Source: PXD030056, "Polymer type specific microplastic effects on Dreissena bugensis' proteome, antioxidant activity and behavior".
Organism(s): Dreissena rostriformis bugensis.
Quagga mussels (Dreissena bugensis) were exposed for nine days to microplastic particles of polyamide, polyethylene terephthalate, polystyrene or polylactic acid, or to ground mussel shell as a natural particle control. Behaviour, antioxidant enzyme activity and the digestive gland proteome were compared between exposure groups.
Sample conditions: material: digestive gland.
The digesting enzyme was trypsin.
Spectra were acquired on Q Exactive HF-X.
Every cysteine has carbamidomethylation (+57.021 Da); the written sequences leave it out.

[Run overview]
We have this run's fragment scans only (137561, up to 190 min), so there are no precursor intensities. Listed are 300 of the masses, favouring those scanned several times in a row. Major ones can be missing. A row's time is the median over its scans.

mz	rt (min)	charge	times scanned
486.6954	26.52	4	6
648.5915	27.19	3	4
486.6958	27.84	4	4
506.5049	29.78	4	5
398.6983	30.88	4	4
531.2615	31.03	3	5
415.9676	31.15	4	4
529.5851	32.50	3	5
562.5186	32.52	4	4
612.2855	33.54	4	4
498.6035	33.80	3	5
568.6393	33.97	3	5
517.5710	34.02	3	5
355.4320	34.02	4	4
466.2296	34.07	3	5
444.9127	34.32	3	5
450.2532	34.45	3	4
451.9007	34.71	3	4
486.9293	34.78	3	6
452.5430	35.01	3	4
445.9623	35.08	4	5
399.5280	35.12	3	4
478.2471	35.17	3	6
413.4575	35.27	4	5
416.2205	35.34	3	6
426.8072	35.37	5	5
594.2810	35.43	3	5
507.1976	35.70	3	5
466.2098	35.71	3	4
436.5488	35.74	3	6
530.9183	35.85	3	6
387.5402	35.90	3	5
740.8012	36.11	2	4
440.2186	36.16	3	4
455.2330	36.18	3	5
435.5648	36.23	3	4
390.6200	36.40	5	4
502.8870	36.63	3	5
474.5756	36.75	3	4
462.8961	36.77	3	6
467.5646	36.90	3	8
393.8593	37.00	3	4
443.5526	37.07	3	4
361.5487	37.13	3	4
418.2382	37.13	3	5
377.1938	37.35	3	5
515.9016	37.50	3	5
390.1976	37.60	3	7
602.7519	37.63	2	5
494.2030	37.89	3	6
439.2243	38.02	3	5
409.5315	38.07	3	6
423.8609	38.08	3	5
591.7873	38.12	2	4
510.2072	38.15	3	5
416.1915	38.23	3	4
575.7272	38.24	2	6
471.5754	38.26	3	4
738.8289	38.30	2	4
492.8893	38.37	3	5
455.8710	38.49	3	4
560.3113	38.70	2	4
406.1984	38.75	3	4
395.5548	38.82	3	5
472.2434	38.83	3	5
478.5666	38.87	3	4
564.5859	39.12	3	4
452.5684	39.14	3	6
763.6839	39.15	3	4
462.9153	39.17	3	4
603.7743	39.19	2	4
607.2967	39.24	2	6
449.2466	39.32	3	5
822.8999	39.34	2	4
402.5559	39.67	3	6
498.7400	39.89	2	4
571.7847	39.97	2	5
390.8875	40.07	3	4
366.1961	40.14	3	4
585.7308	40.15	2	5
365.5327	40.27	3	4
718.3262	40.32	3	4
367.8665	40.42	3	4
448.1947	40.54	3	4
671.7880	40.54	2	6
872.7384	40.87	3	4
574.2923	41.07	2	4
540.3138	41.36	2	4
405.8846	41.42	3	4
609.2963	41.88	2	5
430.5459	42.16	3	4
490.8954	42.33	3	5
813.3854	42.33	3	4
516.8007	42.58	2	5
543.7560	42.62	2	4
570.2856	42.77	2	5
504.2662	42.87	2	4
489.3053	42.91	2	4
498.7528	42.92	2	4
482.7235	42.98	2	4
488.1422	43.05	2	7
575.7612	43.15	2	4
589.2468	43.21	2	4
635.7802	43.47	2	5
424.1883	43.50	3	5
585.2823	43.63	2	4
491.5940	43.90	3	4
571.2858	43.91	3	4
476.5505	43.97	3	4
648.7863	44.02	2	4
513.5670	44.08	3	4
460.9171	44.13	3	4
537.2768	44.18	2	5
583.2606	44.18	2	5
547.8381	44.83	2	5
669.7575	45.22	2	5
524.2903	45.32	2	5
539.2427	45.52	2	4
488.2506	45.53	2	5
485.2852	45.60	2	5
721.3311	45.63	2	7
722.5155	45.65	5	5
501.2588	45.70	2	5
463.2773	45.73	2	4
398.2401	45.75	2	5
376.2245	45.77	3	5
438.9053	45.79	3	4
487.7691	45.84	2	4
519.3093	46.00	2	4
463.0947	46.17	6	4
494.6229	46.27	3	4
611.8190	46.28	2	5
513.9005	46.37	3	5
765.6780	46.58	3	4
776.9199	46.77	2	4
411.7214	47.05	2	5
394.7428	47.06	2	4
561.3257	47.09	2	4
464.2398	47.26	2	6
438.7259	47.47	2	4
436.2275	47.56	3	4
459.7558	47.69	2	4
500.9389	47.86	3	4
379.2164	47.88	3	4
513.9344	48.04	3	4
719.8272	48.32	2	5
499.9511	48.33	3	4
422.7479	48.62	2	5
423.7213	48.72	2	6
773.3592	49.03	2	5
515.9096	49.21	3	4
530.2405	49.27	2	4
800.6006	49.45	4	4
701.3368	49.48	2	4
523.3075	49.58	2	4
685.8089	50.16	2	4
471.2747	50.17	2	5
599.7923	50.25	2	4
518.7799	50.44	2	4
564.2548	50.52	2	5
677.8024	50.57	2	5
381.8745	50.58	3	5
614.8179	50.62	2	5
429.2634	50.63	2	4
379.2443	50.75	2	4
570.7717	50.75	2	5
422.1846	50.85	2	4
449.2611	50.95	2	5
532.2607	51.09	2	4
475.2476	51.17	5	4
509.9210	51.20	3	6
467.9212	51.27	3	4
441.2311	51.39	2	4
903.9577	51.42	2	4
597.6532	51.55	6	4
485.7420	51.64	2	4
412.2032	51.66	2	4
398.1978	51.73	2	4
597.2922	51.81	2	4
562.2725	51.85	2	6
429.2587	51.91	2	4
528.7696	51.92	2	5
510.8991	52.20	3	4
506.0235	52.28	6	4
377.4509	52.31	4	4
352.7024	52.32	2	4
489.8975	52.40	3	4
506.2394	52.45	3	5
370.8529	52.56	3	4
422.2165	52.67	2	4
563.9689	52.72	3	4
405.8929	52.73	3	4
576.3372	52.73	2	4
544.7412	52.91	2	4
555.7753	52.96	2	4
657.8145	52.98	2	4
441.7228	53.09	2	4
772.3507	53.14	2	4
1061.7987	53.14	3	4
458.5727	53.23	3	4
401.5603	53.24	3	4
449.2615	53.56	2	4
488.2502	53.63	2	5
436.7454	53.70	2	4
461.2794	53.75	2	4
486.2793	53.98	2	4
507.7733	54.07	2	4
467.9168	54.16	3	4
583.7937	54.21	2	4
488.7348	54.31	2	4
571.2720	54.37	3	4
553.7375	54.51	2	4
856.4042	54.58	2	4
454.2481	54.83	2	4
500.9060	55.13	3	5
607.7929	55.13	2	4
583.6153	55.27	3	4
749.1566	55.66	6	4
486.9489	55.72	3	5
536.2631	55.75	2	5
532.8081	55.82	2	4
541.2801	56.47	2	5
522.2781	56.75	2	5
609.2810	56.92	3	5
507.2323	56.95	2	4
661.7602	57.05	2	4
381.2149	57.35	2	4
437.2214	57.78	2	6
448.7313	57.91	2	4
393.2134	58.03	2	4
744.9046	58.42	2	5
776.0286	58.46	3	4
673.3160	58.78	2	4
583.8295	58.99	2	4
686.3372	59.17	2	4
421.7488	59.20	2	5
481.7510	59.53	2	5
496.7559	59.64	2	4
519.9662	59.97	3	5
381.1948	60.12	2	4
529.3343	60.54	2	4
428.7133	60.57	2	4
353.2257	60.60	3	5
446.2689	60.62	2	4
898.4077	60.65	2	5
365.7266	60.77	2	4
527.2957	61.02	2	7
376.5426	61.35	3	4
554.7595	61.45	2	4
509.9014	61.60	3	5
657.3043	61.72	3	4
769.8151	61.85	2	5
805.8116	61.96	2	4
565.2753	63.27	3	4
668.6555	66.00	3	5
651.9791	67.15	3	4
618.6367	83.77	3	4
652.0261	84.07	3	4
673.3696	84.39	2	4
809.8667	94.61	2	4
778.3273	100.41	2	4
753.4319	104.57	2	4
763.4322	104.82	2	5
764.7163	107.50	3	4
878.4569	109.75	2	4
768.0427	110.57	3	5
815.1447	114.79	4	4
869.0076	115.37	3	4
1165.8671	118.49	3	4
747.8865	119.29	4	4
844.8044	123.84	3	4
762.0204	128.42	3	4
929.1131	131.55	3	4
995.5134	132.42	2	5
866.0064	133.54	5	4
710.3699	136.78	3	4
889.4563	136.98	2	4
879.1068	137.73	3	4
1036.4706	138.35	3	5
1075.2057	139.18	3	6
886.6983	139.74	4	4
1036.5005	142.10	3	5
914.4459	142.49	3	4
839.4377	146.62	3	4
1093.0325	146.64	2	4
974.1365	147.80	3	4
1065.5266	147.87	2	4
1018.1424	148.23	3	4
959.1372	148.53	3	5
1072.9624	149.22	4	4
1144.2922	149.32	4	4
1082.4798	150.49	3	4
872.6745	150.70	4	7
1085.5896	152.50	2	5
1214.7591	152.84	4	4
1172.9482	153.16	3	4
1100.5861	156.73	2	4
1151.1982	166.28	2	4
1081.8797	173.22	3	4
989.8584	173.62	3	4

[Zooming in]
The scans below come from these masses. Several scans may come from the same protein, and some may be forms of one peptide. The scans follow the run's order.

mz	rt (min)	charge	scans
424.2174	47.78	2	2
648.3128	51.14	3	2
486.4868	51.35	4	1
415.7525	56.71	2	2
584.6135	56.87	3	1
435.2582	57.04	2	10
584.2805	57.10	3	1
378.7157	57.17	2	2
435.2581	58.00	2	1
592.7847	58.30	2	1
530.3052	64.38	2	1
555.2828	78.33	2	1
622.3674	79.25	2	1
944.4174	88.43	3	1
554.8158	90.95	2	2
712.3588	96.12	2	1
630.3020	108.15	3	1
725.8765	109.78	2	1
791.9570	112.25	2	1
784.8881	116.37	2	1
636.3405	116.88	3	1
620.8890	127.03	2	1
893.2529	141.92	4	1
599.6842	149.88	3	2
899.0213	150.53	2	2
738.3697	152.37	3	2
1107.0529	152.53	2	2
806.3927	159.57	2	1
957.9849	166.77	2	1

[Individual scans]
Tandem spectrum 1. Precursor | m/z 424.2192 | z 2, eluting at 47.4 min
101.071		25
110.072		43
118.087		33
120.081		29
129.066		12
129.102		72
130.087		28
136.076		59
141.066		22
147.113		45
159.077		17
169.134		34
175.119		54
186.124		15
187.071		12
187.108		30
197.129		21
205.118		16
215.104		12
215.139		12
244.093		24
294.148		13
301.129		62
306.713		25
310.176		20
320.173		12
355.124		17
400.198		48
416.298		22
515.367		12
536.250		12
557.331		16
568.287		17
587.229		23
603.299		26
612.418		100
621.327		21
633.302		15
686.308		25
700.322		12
Call: YHVVSGSV [fairly confident]
Source protein: FAS1 domain-containing protein (DPMN_136189, A0A9D4G0F2, Dreissena polymorpha)
Peaks accounted for: Imm-H 110.072 | y1+ 118.087 | Imm-Y 136.076 | y2-H2O+ 187.108 | y2+ 205.118 | b2+ 301.129 | b3+ 400.198 | b5-H2O+ 568.287

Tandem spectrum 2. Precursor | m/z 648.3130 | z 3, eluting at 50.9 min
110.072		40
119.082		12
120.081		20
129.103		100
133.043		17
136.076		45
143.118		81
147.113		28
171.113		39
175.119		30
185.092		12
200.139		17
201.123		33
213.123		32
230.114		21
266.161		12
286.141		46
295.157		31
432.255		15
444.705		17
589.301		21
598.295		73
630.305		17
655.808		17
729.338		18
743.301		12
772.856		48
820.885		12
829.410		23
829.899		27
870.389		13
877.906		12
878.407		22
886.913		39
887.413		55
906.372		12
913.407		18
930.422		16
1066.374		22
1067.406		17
Call: AVDLSFDHKPEDERER [confident]
Source protein: protein-serine/threonine phosphatase (DPMN_040456, A0A9D4HV18, Dreissena polymorpha)
Peaks accounted for: Imm-H 110.072 | Imm-F 120.081 | a2+ 143.118 | b2+ 171.113 | y1+ 175.119 | LS internal 201.123 | HK internal 266.161 | b3+ 286.141 | y4++ 295.157 | y4+ 589.301 | y9++ 598.295 | y10++ 655.808 | y11++ 729.338 | y12++ 772.856 | y13-NH3++ 820.885 | y13++ 829.410 | y14-H2O++ 877.906 | y14-NH3++ 878.407 | y14++ 886.913 | y14++ isotope 887.413 | y7-NH3+ 913.407 | y7+ 930.422

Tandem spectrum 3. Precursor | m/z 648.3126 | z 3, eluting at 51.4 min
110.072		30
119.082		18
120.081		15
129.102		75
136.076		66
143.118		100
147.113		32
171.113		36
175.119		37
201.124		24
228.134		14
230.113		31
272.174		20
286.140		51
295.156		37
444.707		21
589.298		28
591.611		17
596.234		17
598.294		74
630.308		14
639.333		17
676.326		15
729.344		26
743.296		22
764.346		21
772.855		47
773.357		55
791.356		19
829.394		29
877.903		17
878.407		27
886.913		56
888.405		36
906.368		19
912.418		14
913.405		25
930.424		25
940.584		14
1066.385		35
The same precursor as scan 2 and at about the same time. Shared peaks include scan 2's y4+, y4++, y7+, y9++, y11++, y12++, y13++ and y14++.
Call: AVDLSFDHKPEDERER [confident]
Source protein: protein-serine/threonine phosphatase (DPMN_040456, A0A9D4HV18, Dreissena polymorpha)
Peaks accounted for: Imm-H 110.072 | Imm-F 120.081 | a2+ 143.118 | b2+ 171.113 | y1+ 175.119 | LS internal 201.124 | b3+ 286.140 | y4++ 295.156 | y4+ 589.298 | y14+++ 591.611 | y9++ 598.294 | y11++ 729.344 | y12-NH3++ 764.346 | y12++ 772.855 | y12++ isotope 773.357 | y13++ 829.394 | y14-H2O++ 877.903 | y14-NH3++ 878.407 | y14++ 886.913 | y7-H2O+ 912.418 | y7-NH3+ 913.405 | y7+ 930.424

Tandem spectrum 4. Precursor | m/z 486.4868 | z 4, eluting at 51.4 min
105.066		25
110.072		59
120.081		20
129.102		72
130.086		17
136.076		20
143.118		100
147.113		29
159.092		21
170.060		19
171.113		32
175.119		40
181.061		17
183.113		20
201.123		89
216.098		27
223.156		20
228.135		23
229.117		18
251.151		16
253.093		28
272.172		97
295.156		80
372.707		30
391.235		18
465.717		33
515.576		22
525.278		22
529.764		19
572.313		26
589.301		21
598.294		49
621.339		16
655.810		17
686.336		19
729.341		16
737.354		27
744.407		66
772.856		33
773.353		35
The same neutral mass as scan 2, at another charge and at about the same time. The peaks in common include that scan's b2+, y1+, y4+, y4++, y9++, y10++, y11++ and y12++.
Call: AVDLSFDHKPEDERER [confident]
Source protein: protein-serine/threonine phosphatase (DPMN_040456, A0A9D4HV18, Dreissena polymorpha)
Peaks accounted for: Imm-H 110.072 | Imm-F 120.081 | a2+ 143.118 | b2+ 171.113 | y1+ 175.119 | y4++ 295.156 | y7++ 465.717 | y12+++ 515.576 | y8++ 529.764 | y4+ 589.301 | y9++ 598.294 | y10++ 655.810 | y11++ 729.341 | y12++ 772.856 | y12++ isotope 773.353

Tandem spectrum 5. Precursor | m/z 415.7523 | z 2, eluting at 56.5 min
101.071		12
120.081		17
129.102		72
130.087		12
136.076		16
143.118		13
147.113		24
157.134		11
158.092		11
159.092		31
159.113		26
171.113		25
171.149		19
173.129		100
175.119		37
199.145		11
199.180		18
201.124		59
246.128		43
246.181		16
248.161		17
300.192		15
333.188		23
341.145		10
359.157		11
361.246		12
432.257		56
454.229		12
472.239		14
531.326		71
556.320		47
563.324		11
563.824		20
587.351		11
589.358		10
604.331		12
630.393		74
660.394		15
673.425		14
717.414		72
Call: LGATELVK [confident]
Source protein: FAS1 domain-containing protein (DPMN_136189, A0A9D4G0F2, Dreissena polymorpha)
Peaks accounted for: y1-H2O+ 129.102 | y1-NH3+ 130.087 | a2+ 143.118 | y1+ 147.113 | b2+ 171.113 | y2+ 246.181 | b5-H2O+ 454.229 | b5+ 472.239 | y5+ 589.358 | y6+ 660.394 | y7+ 717.414

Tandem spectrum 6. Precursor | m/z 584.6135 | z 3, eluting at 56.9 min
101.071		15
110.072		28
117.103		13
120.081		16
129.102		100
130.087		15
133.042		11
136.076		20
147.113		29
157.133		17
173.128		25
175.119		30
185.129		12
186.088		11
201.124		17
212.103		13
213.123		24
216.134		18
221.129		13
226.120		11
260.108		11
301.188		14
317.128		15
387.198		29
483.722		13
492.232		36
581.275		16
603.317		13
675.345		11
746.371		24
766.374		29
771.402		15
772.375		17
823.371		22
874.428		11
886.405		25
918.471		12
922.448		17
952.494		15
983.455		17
Call: VCGVGQDLVNQGHPDR picked at isotope +1 [fairly confident]
Source protein: Uncharacterized protein (DPMN_097320, A0A9D4LD30, Dreissena polymorpha)
Peaks accounted for: Imm-Q 101.071 | Imm-H 110.072 | Imm-C(cam) 133.042 | y1+ 175.119 | b2+ 260.108 | b3+ 317.128 | y3+ 387.198 | y5+ 581.275 | y14++ 746.371 | y7+ 823.371 | y8+ 922.448

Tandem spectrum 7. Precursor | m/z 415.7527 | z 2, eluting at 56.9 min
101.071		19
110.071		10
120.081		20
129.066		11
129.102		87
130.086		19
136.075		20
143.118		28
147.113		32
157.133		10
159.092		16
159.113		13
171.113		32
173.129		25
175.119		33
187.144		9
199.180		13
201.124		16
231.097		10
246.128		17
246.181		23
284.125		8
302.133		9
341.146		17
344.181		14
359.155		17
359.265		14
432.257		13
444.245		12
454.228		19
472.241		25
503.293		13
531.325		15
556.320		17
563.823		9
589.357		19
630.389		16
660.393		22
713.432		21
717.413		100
Same precursor as scan 5 and at about the same time. The peaks in common include that scan's b2+, b5+, y1+, y2+, y5+, y6+ and y7+.
Call: LGATELVK [confident]
Source protein: FAS1 domain-containing protein (DPMN_136189, A0A9D4G0F2, Dreissena polymorpha)
Peaks accounted for: y1-H2O+ 129.102 | y1-NH3+ 130.086 | a2+ 143.118 | y1+ 147.113 | b2+ 171.113 | y2+ 246.181 | ATE-H2O internal 284.125 | ATE internal 302.133 | TEL internal 344.181 | GATE internal 359.155 | y3+ 359.265 | a5+ 444.245 | b5-H2O+ 454.228 | b5+ 472.241 | y5+ 589.357 | y6+ 660.393 | y7+ 717.413

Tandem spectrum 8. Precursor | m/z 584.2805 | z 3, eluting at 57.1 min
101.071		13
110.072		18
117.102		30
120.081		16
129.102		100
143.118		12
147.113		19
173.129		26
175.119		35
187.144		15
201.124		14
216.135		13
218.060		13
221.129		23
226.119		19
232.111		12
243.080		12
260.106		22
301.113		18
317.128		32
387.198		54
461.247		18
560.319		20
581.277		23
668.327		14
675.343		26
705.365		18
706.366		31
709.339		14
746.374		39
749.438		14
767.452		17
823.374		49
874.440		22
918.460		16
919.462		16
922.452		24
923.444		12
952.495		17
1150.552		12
Call: VCGVGQDLVNQGHPDR [confident]
Source protein: Uncharacterized protein (DPMN_097320, A0A9D4LD30, Dreissena polymorpha)
Peaks accounted for: Imm-Q 101.071 | Imm-H 110.072 | y1+ 175.119 | a2+ 232.111 | b2+ 260.106 | GQD internal 301.113 | b3+ 317.128 | y3+ 387.198 | y5+ 581.277 | y12++ 668.327 | y6+ 709.339 | y14++ 746.374 | y7+ 823.374 | y8+ 922.452 | y10+ 1150.552

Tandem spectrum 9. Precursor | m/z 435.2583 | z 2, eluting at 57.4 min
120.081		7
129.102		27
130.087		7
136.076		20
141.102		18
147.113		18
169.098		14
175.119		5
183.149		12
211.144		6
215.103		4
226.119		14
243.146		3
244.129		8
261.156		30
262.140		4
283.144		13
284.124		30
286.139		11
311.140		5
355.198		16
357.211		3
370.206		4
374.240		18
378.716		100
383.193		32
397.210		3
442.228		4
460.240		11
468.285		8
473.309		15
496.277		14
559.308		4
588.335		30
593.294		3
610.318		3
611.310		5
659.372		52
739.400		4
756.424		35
Call: IPADVLNK [confident]
Source protein: FAS1 domain-containing protein (DPMN_136189, A0A9D4G0F2, Dreissena polymorpha)
Peaks accounted for: y1-H2O+ 129.102 | y1-NH3+ 130.087 | PA-CO internal 141.102 | y1+ 147.113 | PA internal 169.098 | a2+ 183.149 | b2+ 211.144 | DV internal 215.103 | y2-H2O+ 243.146 | y2-NH3+ 244.129 | y2+ 261.156 | PAD internal 284.124 | ADV internal 286.139 | y3-NH3+ 357.211 | y7-NH3++ 370.206 | y3+ 374.240 | y7++ 378.716 | PADV internal 383.193 | b4+ 397.210 | DVLN internal 442.228 | a5+ 468.285 | y4+ 473.309 | b5+ 496.277 | y5+ 588.335 | PADVLN internal 610.318 | y6+ 659.372 | y7-NH3+ 739.400 | y7+ 756.424

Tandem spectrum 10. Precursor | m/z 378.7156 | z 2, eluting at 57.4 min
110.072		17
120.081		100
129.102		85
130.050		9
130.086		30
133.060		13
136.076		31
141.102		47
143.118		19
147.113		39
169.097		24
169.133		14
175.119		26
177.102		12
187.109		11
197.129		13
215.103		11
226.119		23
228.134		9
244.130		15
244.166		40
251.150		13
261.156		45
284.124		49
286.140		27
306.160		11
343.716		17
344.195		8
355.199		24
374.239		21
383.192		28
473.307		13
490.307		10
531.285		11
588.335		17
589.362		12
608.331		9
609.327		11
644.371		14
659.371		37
Compared with scan 9, this peptide measures about 113.09 Da lighter. The peaks in common include scan 9's y1+, y2+, y3+, y4+, y5+ and y6+. Shifted by that mass: scan 9's b4+ to 284.124 (b3+ here), b5+ to 383.192 (b4+ here).
Call: PADVLNK [confident]
Source protein: FAS1 domain-containing protein (DPMN_136189, A0A9D4G0F2, Dreissena polymorpha)
Peaks accounted for: y1-H2O+ 129.102 | y1-NH3+ 130.086 | a2+ 141.102 | y1+ 147.113 | b2+ 169.097 | y2-NH3+ 244.130 | y2+ 261.156 | b3+ 284.124 | ADV internal 286.140 | a4+ 355.199 | y3+ 374.239 | b4+ 383.192 | y4+ 473.307 | y5+ 588.335 | y6+ 659.371

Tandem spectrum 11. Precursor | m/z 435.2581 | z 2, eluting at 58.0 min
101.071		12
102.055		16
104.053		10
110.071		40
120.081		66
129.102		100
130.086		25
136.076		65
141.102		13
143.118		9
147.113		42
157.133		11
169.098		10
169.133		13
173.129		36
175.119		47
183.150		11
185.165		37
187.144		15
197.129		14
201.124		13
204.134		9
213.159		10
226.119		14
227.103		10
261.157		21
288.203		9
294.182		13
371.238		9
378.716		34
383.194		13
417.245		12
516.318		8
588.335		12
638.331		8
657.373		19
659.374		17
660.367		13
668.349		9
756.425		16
Same precursor as scan 9. Recurring here: that scan's y1+, y2+, y5+, y6+, y7+ and y7++.
Call: IPADVLNK [confident]
Source protein: FAS1 domain-containing protein (DPMN_136189, A0A9D4G0F2, Dreissena polymorpha)
Peaks accounted for: y1-H2O+ 129.102 | y1-NH3+ 130.086 | y1+ 147.113 | a2+ 183.150 | y2+ 261.157 | y7++ 378.716 | PADV internal 383.194 | y5+ 588.335 | y6+ 659.374 | y7+ 756.425

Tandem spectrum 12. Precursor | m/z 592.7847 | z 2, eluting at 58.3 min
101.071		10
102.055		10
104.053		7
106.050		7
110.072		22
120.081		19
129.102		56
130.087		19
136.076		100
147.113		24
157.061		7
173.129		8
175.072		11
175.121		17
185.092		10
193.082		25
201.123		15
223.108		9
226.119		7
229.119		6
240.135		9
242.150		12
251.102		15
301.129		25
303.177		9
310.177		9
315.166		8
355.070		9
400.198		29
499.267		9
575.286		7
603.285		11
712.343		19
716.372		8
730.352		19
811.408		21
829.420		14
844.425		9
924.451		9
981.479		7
Call: YHVVSGSVYSS [confident]
Source protein: FAS1 domain-containing protein (DPMN_136189, A0A9D4G0F2, Dreissena polymorpha)
Peaks accounted for: y1+ 106.050 | Imm-H 110.072 | Imm-Y 136.076 | y2-H2O+ 175.072 | y2+ 193.082 | YS-CO internal 223.108 | YS internal 251.102 | b2+ 301.129 | b3+ 400.198 | b4+ 499.267 | b7-H2O+ 712.343 | b7+ 730.352 | b8-H2O+ 811.408 | b8+ 829.420

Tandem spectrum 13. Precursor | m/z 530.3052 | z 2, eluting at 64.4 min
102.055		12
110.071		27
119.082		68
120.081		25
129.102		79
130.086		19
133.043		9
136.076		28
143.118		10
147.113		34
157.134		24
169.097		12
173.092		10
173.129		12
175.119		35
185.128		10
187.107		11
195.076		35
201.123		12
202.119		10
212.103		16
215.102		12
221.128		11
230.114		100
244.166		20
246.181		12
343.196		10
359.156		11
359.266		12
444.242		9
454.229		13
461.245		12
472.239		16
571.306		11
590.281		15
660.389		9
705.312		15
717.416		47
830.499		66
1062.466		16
Against scan 7, this peptide measures about 229.11 Da heavier. Shared peaks include scan 7's y1+, y2+, y3+, y6+ and y7+.
Call: TQLGATELVK [confident]
Source protein: FAS1 domain-containing protein (DPMN_136189, A0A9D4G0F2, Dreissena polymorpha)
Peaks accounted for: Imm-E 102.055 | y1-H2O+ 129.102 | y1-NH3+ 130.086 | y1+ 147.113 | a2+ 202.119 | b2-H2O+ 212.103 | b2+ 230.114 | y2+ 246.181 | b3+ 343.196 | GATE internal 359.156 | y3+ 359.266 | b5-NH3+ 454.229 | y6+ 660.389 | y7+ 717.416 | y8+ 830.499

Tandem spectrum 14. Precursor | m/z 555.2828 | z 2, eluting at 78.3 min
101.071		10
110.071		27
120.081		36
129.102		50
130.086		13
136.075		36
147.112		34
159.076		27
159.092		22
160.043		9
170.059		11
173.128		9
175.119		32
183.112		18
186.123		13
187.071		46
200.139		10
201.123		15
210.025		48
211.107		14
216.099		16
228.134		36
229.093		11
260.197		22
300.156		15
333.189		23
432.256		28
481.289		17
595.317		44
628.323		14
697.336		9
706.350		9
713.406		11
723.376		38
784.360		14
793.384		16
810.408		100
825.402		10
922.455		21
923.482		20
Call: DALSQYVGTR [confident]
Source protein: LolA-like domain-containing protein (DPMN_012183, A0A9D4N521, Dreissena polymorpha)
Peaks accounted for: Imm-Q 101.071 | Imm-Y 136.075 | a2+ 159.076 | LS-CO internal 173.128 | y1+ 175.119 | LS-H2O internal 183.112 | b2+ 187.071 | LS internal 201.123 | SQ internal 216.099 | b3+ 300.156 | y3+ 333.189 | y4+ 432.256 | y5+ 595.317 | y6-NH3+ 706.350 | y6+ 723.376 | y7-NH3+ 793.384 | y7+ 810.408

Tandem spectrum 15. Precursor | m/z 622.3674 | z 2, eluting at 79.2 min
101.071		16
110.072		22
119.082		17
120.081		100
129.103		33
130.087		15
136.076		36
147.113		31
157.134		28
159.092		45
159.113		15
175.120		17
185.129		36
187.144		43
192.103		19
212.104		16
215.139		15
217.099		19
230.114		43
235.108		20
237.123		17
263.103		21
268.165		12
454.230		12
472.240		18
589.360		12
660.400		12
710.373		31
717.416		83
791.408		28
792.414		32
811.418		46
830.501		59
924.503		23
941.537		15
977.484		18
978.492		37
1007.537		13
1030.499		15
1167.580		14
Against scan 13, the neutral mass is about 184.12 Da heavier. Shared peaks include scan 13's y1+, y6+, y7+ and y8+.
Call: LATQLGATELVK [confident]
Source protein: FAS1 domain-containing protein (DPMN_136189, A0A9D4G0F2, Dreissena polymorpha)
Peaks accounted for: Imm-Q 101.071 | y1-H2O+ 129.103 | y1-NH3+ 130.087 | y1+ 147.113 | a2+ 157.134 | b2+ 185.129 | GAT-H2O internal 212.104 | GAT internal 230.114 | b3-H2O+ 268.165 | y5+ 589.360 | y6+ 660.400 | y7+ 717.416 | y8+ 830.501 | y9-NH3+ 941.537

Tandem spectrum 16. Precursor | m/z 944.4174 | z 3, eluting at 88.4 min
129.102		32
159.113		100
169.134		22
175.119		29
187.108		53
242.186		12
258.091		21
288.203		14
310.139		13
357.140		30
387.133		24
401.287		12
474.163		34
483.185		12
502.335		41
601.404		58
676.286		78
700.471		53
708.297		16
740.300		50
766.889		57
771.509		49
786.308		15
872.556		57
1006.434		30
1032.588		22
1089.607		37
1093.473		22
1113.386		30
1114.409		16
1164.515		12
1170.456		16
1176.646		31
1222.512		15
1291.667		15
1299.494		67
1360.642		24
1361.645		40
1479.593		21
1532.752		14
Call: SVADGEEEHSEEPGSDSGCTAVVTLIR [fairly confident]
Source protein: protein-serine/threonine phosphatase (DPMN_040456, A0A9D4HV18, Dreissena polymorpha)
Peaks accounted for: a2+ 159.113 | y1+ 175.119 | b2+ 187.108 | y2+ 288.203 | PGSD internal 357.140 | y3+ 401.287 | EEHS internal 483.185 | y4+ 502.335 | y5+ 601.404 | y6+ 700.471 | y15++ 766.889 | y7+ 771.509 | y8+ 872.556 | y9+ 1032.588 | y10+ 1089.607 | b11+ 1170.456 | y11+ 1176.646 | y12+ 1291.667 | b12+ 1299.494

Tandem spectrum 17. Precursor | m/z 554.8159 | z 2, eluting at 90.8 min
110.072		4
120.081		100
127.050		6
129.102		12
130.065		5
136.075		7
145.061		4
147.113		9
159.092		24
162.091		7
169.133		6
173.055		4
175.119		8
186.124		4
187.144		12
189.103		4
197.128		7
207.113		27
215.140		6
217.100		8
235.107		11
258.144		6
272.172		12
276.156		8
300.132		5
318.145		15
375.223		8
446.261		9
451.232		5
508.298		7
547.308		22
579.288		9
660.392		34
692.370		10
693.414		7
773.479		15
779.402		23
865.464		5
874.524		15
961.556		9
Call: FSTLLTAVEK [confident]
Source protein: FAS1 domain-containing protein (DPMN_136189, A0A9D4G0F2, Dreissena polymorpha)
Peaks accounted for: Imm-F 120.081 | y1-H2O+ 129.102 | y1+ 147.113 | TL-CO internal 187.144 | TL-H2O internal 197.128 | a2+ 207.113 | TL internal 215.140 | b2-H2O+ 217.100 | b2+ 235.107 | y2-H2O+ 258.144 | y2+ 276.156 | b3-H2O+ 318.145 | y3+ 375.223 | y4+ 446.261 | y5+ 547.308 | y6+ 660.392 | y7+ 773.479 | y8+ 874.524 | y9+ 961.556

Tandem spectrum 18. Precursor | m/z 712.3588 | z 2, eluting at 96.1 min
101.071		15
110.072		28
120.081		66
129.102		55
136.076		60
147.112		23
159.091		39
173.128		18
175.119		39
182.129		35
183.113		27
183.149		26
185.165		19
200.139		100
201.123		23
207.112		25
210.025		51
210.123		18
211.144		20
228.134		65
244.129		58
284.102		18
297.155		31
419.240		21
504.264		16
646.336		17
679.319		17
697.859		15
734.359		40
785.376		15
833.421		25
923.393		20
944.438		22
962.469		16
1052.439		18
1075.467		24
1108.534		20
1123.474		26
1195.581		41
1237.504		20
Call: NLSFQVTEDELK picked at isotope +1 [confident]
Source protein: RRM domain-containing protein (DPMN_035063, A0A9D4M8J5, Dreissena polymorpha)
Peaks accounted for: Imm-Q 101.071 | Imm-F 120.081 | y1-H2O+ 129.102 | y1+ 147.112 | a2+ 200.139 | b2-H2O+ 210.123 | b2+ 228.134 | b3-H2O+ 297.155 | y4+ 504.264 | y6+ 734.359 | y7+ 833.421 | y10+ 1195.581

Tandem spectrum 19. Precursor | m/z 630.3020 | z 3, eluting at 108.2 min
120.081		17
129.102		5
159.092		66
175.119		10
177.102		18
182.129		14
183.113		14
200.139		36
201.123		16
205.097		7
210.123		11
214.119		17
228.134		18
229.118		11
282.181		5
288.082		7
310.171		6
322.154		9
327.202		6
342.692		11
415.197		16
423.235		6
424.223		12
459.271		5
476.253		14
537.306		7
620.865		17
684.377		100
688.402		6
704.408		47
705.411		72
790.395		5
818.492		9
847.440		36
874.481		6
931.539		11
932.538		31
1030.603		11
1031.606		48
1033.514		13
Call: GFGFVEFESVEDAEKAK [tentative]
Source protein: RRM domain-containing protein (DPMN_035063, A0A9D4M8J5, Dreissena polymorpha), if the peptide is right
Peaks accounted for: Imm-F 120.081 | y1-H2O+ 129.102 | a2+ 177.102 | y2-H2O+ 200.139 | y2-NH3+ 201.123 | b2+ 205.097 | y7+ 790.395
Looks chimeric with: QVVNIPSFVVR (2+), giving y1+ 175.119 | b2+ 228.134 | b3+ 327.202 | y6+ 704.408 | y8+ 931.539 | y9+ 1030.603

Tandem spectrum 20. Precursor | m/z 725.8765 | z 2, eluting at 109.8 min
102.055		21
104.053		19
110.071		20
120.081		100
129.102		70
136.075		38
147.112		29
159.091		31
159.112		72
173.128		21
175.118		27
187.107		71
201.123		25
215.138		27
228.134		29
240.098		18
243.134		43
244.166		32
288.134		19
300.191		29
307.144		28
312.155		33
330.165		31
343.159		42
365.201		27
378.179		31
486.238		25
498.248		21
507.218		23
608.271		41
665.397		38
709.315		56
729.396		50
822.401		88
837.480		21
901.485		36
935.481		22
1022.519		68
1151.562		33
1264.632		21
Call: SVLESILTTEACK [confident]
Source protein: PX domain-containing protein kinase-like protein (DPMN_003894, A0A9D4MLT4, Dreissena polymorpha)
Peaks accounted for: Imm-E 102.055 | y1-H2O+ 129.102 | y1+ 147.112 | a2+ 159.112 | SI-CO internal 173.128 | b2+ 187.107 | SI internal 201.123 | LT internal 215.138 | LE internal 243.134 | b3+ 300.191 | y2+ 307.144 | LES-H2O internal 312.155 | LES internal 330.165 | y3+ 378.179 | b5-H2O+ 498.248 | y4+ 507.218 | y5+ 608.271 | y6+ 709.315 | y7+ 822.401 | y8+ 935.481 | y9+ 1022.519 | y10+ 1151.562 | y11+ 1264.632

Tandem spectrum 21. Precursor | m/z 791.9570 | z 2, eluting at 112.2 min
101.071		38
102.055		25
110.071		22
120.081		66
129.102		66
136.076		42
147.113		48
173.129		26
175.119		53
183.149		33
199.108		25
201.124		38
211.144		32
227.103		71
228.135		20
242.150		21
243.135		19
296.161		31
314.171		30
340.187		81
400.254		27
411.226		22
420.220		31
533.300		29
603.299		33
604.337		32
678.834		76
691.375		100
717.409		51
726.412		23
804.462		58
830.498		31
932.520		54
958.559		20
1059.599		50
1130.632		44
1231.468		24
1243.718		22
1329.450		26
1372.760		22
Against scan 15, this peptide measures about 339.18 Da heavier. Recurring here: scan 15's y1+, y7+ and y8+.
Call: IPELATQLGATELVK [confident]
Source protein: FAS1 domain-containing protein (DPMN_136189, A0A9D4G0F2, Dreissena polymorpha)
Peaks accounted for: Imm-Q 101.071 | Imm-E 102.055 | y1-H2O+ 129.102 | y1+ 147.113 | a2+ 183.149 | b2+ 211.144 | LGA internal 242.150 | ELA-H2O internal 296.161 | ELA internal 314.171 | b3+ 340.187 | y7+ 717.409 | y14-H2O++ 726.412 | y8+ 830.498 | y9+ 958.559 | y10+ 1059.599 | y11+ 1130.632 | y12+ 1243.718 | y13+ 1372.760

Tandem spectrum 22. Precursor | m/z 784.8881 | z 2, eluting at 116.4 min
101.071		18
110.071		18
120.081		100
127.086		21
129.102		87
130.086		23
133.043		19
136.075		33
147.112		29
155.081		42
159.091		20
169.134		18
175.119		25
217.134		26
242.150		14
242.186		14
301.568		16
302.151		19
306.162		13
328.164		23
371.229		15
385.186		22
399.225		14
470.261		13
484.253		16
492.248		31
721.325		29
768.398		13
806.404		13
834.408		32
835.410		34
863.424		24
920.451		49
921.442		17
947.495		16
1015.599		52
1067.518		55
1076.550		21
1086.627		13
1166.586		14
Call: GPFTVFGPTNDAFAK [confident]
Source protein: FAS1 domain-containing protein (DPMN_136189, A0A9D4G0F2, Dreissena polymorpha)
Peaks accounted for: Imm-F 120.081 | a2+ 127.086 | y1-H2O+ 129.102 | y1-NH3+ 130.086 | y1+ 147.112 | b2+ 155.081 | b3+ 302.151 | b4-H2O+ 385.186 | b5-H2O+ 484.253 | y8+ 863.424 | y9+ 920.451 | y10+ 1067.518 | y11+ 1166.586

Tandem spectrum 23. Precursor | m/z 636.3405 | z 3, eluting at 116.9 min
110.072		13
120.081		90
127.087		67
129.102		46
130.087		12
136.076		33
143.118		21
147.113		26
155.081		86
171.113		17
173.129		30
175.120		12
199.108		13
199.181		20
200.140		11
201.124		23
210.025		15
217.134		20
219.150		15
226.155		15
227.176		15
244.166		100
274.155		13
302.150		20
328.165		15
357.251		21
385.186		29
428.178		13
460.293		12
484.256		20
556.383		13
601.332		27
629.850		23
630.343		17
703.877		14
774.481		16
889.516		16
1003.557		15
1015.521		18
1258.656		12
Compared with scan 22, the neutral mass is about 338.24 Da heavier. The peaks in common include scan 22's b2+, b3+ and y1+.
Call: GPFTVFGPTNDAFAKLPK [confident]
Source protein: FAS1 domain-containing protein (DPMN_136189, A0A9D4G0F2, Dreissena polymorpha)
Peaks accounted for: Imm-F 120.081 | a2+ 127.087 | y1-H2O+ 129.102 | y1-NH3+ 130.087 | y1+ 147.113 | b2+ 155.081 | PT-CO internal 171.113 | TV-CO internal 173.129 | PT internal 199.108 | AK internal 200.140 | TV internal 201.124 | y2-H2O+ 226.155 | y2+ 244.166 | a3+ 274.155 | b3+ 302.150 | y3+ 357.251 | b4-H2O+ 385.186 | PTND internal 428.178 | FAKL internal 460.293 | b5-H2O+ 484.256 | y5+ 556.383 | y11++ 601.332 | y12++ 629.850 | p-H2O+++ 630.343 | y7+ 774.481 | y8+ 889.516 | y9+ 1003.557

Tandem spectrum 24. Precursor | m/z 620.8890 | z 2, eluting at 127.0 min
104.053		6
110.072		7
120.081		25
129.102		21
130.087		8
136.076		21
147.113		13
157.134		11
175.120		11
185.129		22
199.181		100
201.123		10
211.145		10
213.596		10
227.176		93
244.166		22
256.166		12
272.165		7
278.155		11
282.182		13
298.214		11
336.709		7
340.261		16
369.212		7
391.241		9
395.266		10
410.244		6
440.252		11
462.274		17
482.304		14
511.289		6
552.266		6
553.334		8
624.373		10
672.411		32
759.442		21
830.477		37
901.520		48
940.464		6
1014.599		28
Call: LLLAASPIALMK [confident]
Source protein: Creatinase N-terminal domain-containing protein (DPMN_165428, A0A9D4F0L2, Dreissena polymorpha)
Peaks accounted for: Imm-M 104.053 | y1-H2O+ 129.102 | y1-NH3+ 130.087 | y1+ 147.113 | LA-CO internal 157.134 | LA internal 185.129 | a2+ 199.181 | PI internal 211.145 | b2+ 227.176 | LAA internal 256.166 | y2+ 278.155 | PIA internal 282.182 | LLA internal 298.214 | y6++ 336.709 | b3+ 340.261 | ASPI internal 369.212 | y3+ 391.241 | PIAL internal 395.266 | y4+ 462.274 | y6+ 672.411 | y7+ 759.442 | y8+ 830.477 | y9+ 901.520 | y10+ 1014.599

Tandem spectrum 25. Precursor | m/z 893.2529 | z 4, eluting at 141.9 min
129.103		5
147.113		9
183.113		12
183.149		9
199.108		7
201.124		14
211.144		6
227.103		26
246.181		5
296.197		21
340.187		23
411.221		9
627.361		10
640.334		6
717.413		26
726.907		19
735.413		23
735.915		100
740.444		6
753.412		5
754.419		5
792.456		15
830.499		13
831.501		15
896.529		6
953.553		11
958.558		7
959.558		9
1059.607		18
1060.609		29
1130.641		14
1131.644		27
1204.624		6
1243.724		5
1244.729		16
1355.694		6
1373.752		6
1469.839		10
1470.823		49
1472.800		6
Call: MM(ox)RLLVLFAFVGFASALTIPELATQLGATELVK picked at isotope +3 [tentative] / M(ox)MRLLVLFAFVGFASALTIPELATQLGATELVK picked at isotope +3 [tentative]
Source protein: FAS1 domain-containing protein (DPMN_136189, A0A9D4G0F2, Dreissena polymorpha)
Peaks accounted for, taking the likeliest candidate: y1-H2O+ 129.103 | y1+ 147.113 | y2+ 246.181 | IPE internal 340.187 | PELA internal 411.221 | PELATQ internal 640.334 | y7+ 717.413 | y14-NH3++ 726.907 | y14++ 735.413 | y14++ isotope 735.915 | y8+ 830.499 | y8+ isotope 831.501 | y9+ 958.558 | y9+ isotope 959.558 | y10+ 1059.607 | y10+ isotope 1060.609 | y11+ 1130.641 | y11+ isotope 1131.644 | y12+ 1243.724 | y12+ isotope 1244.729

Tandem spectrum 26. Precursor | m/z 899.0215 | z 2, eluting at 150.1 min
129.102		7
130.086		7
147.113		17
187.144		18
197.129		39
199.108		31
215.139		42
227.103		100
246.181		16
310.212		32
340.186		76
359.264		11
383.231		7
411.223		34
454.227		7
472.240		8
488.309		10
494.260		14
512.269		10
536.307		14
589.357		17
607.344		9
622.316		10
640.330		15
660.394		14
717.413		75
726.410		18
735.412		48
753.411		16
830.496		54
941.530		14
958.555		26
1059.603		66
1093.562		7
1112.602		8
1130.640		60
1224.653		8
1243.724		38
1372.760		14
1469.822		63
Compared with scan 21, the neutral mass is about 214.13 Da heavier. The peaks in common include that scan's y1+, y7+, y8+, y9+, y10+, y11+, y12+ and y13+.
Call: LTIPELATQLGATELVK [confident]
Source protein: FAS1 domain-containing protein (DPMN_136189, A0A9D4G0F2, Dreissena polymorpha)
Peaks accounted for: y1-H2O+ 129.102 | y1-NH3+ 130.086 | y1+ 147.113 | a2+ 187.144 | b2-H2O+ 197.129 | PE-CO internal 199.108 | b2+ 215.139 | PE internal 227.103 | y2+ 246.181 | b3-H2O+ 310.212 | IPE internal 340.186 | y3+ 359.264 | PELA internal 411.223 | y4+ 488.309 | PELAT internal 512.269 | b5-H2O+ 536.307 | y5+ 589.357 | PELATQ internal 640.330 | y6+ 660.394 | y7+ 717.413 | y14-H2O++ 726.410 | y14++ 735.412 | y8+ 830.496 | y9-NH3+ 941.530 | y9+ 958.555 | y10+ 1059.603 | y11+ 1130.640 | y12+ 1243.724 | y13+ 1372.760 | y14+ 1469.822

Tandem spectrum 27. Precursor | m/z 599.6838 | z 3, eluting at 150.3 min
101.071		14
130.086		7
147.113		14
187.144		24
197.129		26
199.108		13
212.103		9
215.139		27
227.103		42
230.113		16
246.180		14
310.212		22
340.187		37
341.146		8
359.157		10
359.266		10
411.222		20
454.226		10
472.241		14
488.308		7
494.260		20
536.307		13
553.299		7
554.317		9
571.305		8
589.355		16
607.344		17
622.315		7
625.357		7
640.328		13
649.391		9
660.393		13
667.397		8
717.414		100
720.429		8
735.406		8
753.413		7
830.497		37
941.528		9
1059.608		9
Same neutral mass as scan 26, at another charge and at about the same time. Recurring here: that scan's y3+, y4+, y5+, y6+, y7+, y8+, y10+ and y14++.
Call: LTIPELATQLGATELVK [confident]
Source protein: FAS1 domain-containing protein (DPMN_136189, A0A9D4G0F2, Dreissena polymorpha)
Peaks accounted for: Imm-Q 101.071 | y1-NH3+ 130.086 | y1+ 147.113 | a2+ 187.144 | b2-H2O+ 197.129 | PE-CO internal 199.108 | TQ-H2O internal 212.103 | b2+ 215.139 | PE internal 227.103 | TQ internal 230.113 | y2+ 246.180 | b3-H2O+ 310.212 | IPE internal 340.187 | GATE internal 359.157 | y3+ 359.266 | PELA internal 411.222 | y4+ 488.308 | b5-H2O+ 536.307 | b5+ 554.317 | y5+ 589.355 | PELATQ internal 640.328 | b6-H2O+ 649.391 | y6+ 660.393 | b6+ 667.397 | y7+ 717.414 | b7-H2O+ 720.429 | y14++ 735.406 | y8+ 830.497 | y9-NH3+ 941.528 | y10+ 1059.608

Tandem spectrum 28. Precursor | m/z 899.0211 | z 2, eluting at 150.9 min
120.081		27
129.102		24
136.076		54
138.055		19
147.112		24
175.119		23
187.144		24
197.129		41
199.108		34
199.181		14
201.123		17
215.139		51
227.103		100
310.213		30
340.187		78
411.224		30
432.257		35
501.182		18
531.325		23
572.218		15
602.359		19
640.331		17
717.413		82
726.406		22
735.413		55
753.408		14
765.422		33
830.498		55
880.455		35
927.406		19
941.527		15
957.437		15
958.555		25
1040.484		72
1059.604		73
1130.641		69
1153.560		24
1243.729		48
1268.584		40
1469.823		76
Same precursor as scan 26. Shared peaks include scan 26's y7+, y8+, y9+, y10+, y11+, y12+, y14+ and y14++.
Call: LTIPELATQLGATELVK [confident]
Source protein: FAS1 domain-containing protein (DPMN_136189, A0A9D4G0F2, Dreissena polymorpha)
Peaks accounted for: y1-H2O+ 129.102 | y1+ 147.112 | a2+ 187.144 | b2-H2O+ 197.129 | PE-CO internal 199.108 | b2+ 215.139 | PE internal 227.103 | b3-H2O+ 310.213 | IPE internal 340.187 | PELA internal 411.224 | PELATQ internal 640.331 | y7+ 717.413 | y14-H2O++ 726.406 | y14++ 735.413 | y8+ 830.498 | y9-NH3+ 941.527 | y9+ 958.555 | y10+ 1059.604 | y11+ 1130.641 | y12+ 1243.729 | y14+ 1469.823

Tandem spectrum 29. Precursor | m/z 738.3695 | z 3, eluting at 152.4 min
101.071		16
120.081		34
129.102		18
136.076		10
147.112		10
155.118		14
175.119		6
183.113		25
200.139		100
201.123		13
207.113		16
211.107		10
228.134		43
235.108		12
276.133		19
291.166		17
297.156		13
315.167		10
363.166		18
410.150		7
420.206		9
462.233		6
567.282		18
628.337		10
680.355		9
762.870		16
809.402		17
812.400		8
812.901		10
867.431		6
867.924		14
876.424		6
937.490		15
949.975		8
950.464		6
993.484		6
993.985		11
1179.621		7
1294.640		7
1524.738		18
Call: NLSFQVTEDELKEIFEGSK [confident]
Source protein: RRM domain-containing protein (DPMN_035063, A0A9D4M8J5, Dreissena polymorpha)
Peaks accounted for: Imm-Q 101.071 | Imm-F 120.081 | y1-H2O+ 129.102 | y1+ 147.112 | LS-H2O internal 183.113 | a2+ 200.139 | LS internal 201.123 | SF-CO internal 207.113 | b2-NH3+ 211.107 | b2+ 228.134 | SF internal 235.108 | FQ internal 276.133 | y3+ 291.166 | b3-H2O+ 297.156 | b3+ 315.167 | SFQ internal 363.166 | y4+ 420.206 | b4+ 462.233 | y5+ 567.282 | y6+ 680.355 | y13++ 762.870 | y7+ 809.402 | y14++ 812.400 | y14++ isotope 812.901 | y15-H2O++ 867.431 | y15-NH3++ 867.924 | y15++ 876.424 | y8+ 937.490 | y16++ 949.975 | y17++ 993.484 | y17++ isotope 993.985 | y10+ 1179.621 | y11+ 1294.640 | y13+ 1524.738

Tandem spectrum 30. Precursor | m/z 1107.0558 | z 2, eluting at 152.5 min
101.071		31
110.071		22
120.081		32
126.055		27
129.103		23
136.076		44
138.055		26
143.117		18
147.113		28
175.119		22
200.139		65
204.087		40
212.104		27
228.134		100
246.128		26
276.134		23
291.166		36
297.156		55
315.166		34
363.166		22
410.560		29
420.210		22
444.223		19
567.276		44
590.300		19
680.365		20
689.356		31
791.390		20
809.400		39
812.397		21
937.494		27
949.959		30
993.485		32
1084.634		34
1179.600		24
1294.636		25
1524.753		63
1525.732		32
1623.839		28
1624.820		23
The same neutral mass as scan 29, in a different charge state and at about the same time. Shared peaks include that scan's y6+, y7+, y8+, y11+, y13+, y14++, y16++ and y17++.
Call: NLSFQVTEDELKEIFEGSK [confident]
Source protein: RRM domain-containing protein (DPMN_035063, A0A9D4M8J5, Dreissena polymorpha)
Peaks accounted for: Imm-Q 101.071 | Imm-F 120.081 | y1-H2O+ 129.103 | y1+ 147.113 | a2+ 200.139 | b2+ 228.134 | FQ internal 276.134 | y3+ 291.166 | b3-H2O+ 297.156 | b3+ 315.166 | SFQ internal 363.166 | y4+ 420.210 | b4-H2O+ 444.223 | y5+ 567.276 | b5+ 590.300 | y6+ 680.365 | b6+ 689.356 | y7-H2O+ 791.390 | y7+ 809.400 | y14++ 812.397 | y8+ 937.494 | y16++ 949.959 | y17++ 993.485 | y11+ 1294.636 | y13+ 1524.753 | y14+ 1623.839

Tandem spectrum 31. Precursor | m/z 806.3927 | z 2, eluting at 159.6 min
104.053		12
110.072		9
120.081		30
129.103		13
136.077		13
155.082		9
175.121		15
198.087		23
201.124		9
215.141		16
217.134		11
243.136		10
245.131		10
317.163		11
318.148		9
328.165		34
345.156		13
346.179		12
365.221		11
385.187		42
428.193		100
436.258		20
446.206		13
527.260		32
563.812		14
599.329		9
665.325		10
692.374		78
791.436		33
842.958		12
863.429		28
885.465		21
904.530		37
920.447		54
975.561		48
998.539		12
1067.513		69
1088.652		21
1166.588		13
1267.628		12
Against scan 22, the neutral mass is about 43.01 Da heavier. Shared peaks include scan 22's y8+, y9+, y10+ and y11+. Shifted by that mass: scan 22's b2+ to 198.087, b3+ to 345.156.
Call: (carb)-GPFTVFGPTNDAFAK [fairly confident]
Source protein: FAS1 domain-containing protein (DPMN_136189, A0A9D4G0F2, Dreissena polymorpha)
Peaks accounted for: Imm-F 120.081 | y1-H2O+ 129.103 | GP internal 155.082 | b2+ 198.087 | y2-NH3+ 201.124 | a3+ 317.163 | PFT-H2O internal 328.165 | b3+ 345.156 | PFT internal 346.179 | y3+ 365.221 | b4-H2O+ 428.193 | y4+ 436.258 | b4+ 446.206 | b5-H2O+ 527.260 | y6+ 665.325 | y8+ 863.429 | y9+ 920.447 | y10+ 1067.513 | y11+ 1166.588 | y12+ 1267.628

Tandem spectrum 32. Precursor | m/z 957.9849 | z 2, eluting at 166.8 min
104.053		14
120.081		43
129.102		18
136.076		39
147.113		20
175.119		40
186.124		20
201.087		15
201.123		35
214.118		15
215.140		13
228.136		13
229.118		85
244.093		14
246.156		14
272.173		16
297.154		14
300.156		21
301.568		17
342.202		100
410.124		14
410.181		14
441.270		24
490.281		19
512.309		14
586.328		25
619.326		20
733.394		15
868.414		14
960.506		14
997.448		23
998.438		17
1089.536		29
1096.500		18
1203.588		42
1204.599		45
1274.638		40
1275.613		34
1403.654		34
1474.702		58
Call: DLLVAEANMPLEELMAR [confident]
Source protein: protein-serine/threonine phosphatase (DPMN_040456, A0A9D4HV18, Dreissena polymorpha)
Peaks accounted for: Imm-M 104.053 | y1+ 175.119 | AE internal 201.087 | a2+ 201.123 | b2+ 229.118 | y2+ 246.156 | VAE internal 300.156 | b3+ 342.202 | b4+ 441.270 | y4+ 490.281 | b5+ 512.309 | y5+ 619.326 | y9+ 1089.536 | y10+ 1203.588 | y10+ isotope 1204.599 | y12+ 1403.654 | y13+ 1474.702

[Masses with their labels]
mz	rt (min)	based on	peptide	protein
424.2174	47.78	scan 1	YHVVSGSV	FAS1 domain-containing protein (A0A9D4G0F2)
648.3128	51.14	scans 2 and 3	AVDLSFDHKPEDERER	protein-serine/threonine phosphatase (A0A9D4HV18)
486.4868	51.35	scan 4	AVDLSFDHKPEDERER	protein-serine/threonine phosphatase (A0A9D4HV18)
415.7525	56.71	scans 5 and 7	LGATELVK	FAS1 domain-containing protein (A0A9D4G0F2)
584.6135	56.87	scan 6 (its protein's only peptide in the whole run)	VCGVGQDLVNQGHPDR picked at isotope +1	Uncharacterized protein (A0A9D4LD30) (rests on one peptide)
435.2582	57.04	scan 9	IPADVLNK	FAS1 domain-containing protein (A0A9D4G0F2)
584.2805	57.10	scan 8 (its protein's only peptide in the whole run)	VCGVGQDLVNQGHPDR	Uncharacterized protein (A0A9D4LD30) (rests on one peptide)
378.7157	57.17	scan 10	PADVLNK	FAS1 domain-containing protein (A0A9D4G0F2)
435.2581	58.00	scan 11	IPADVLNK	FAS1 domain-containing protein (A0A9D4G0F2)
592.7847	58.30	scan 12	YHVVSGSVYSS	FAS1 domain-containing protein (A0A9D4G0F2)
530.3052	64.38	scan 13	TQLGATELVK	FAS1 domain-containing protein (A0A9D4G0F2)
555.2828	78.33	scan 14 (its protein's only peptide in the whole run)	DALSQYVGTR	LolA-like domain-containing protein (A0A9D4N521) (rests on one peptide)
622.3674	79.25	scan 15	LATQLGATELVK	FAS1 domain-containing protein (A0A9D4G0F2)
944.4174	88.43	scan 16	SVADGEEEHSEEPGSDSGCTAVVTLIR	protein-serine/threonine phosphatase (A0A9D4HV18)
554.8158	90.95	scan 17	FSTLLTAVEK	FAS1 domain-containing protein (A0A9D4G0F2)
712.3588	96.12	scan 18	NLSFQVTEDELK picked at isotope +1	RRM domain-containing protein (A0A9D4M8J5)
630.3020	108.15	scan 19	GFGFVEFESVEDAEKAK (uncertain)	RRM domain-containing protein (A0A9D4M8J5), if the peptide is right
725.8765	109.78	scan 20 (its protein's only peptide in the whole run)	SVLESILTTEACK	PX domain-containing protein kinase-like protein (A0A9D4MLT4) (rests on one peptide)
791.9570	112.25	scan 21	IPELATQLGATELVK	FAS1 domain-containing protein (A0A9D4G0F2)
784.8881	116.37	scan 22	GPFTVFGPTNDAFAK	FAS1 domain-containing protein (A0A9D4G0F2)
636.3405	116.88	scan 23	GPFTVFGPTNDAFAKLPK	FAS1 domain-containing protein (A0A9D4G0F2)
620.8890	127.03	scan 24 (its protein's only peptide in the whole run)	LLLAASPIALMK	Creatinase N-terminal domain-containing protein (A0A9D4F0L2) (rests on one peptide)
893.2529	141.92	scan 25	MM(ox)RLLVLFAFVGFASALTIPELATQLGATELVK picked at isotope +3 (site uncertain)	FAS1 domain-containing protein (A0A9D4G0F2)
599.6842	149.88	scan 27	LTIPELATQLGATELVK	FAS1 domain-containing protein (A0A9D4G0F2)
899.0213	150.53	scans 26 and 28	LTIPELATQLGATELVK	FAS1 domain-containing protein (A0A9D4G0F2)
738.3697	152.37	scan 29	NLSFQVTEDELKEIFEGSK	RRM domain-containing protein (A0A9D4M8J5)
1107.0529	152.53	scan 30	NLSFQVTEDELKEIFEGSK	RRM domain-containing protein (A0A9D4M8J5)
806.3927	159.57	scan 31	(carb)-GPFTVFGPTNDAFAK	FAS1 domain-containing protein (A0A9D4G0F2)
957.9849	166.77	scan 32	DLLVAEANMPLEELMAR	protein-serine/threonine phosphatase (A0A9D4HV18)

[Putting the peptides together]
- Scans 1, 5, 7, 9, 10, 11, 12, 13, 15, 17, 21, 22, 23, 25, 26, 27, 28 and 31: 13 peptides of FAS1 domain-containing protein (DPMN_136189, A0A9D4G0F2, Dreissena polymorpha). These scans cover residues 1-33, 48-65, 84-94, 172-181 and 206-213 of its 298 residues.
- Scans 2, 3, 4, 16 and 32: 3 peptides of protein-serine/threonine phosphatase (DPMN_040456, A0A9D4HV18, Dreissena polymorpha). These scans cover residues 111-127, 424-450 and 472-487 of its 689 residues.
- Scans 18, 29 and 30: 2 peptides of RRM domain-containing protein (DPMN_035063, A0A9D4M8J5, Dreissena polymorpha). These scans cover residues 189-207 of its 352 residues. Scan 19 may belong here too.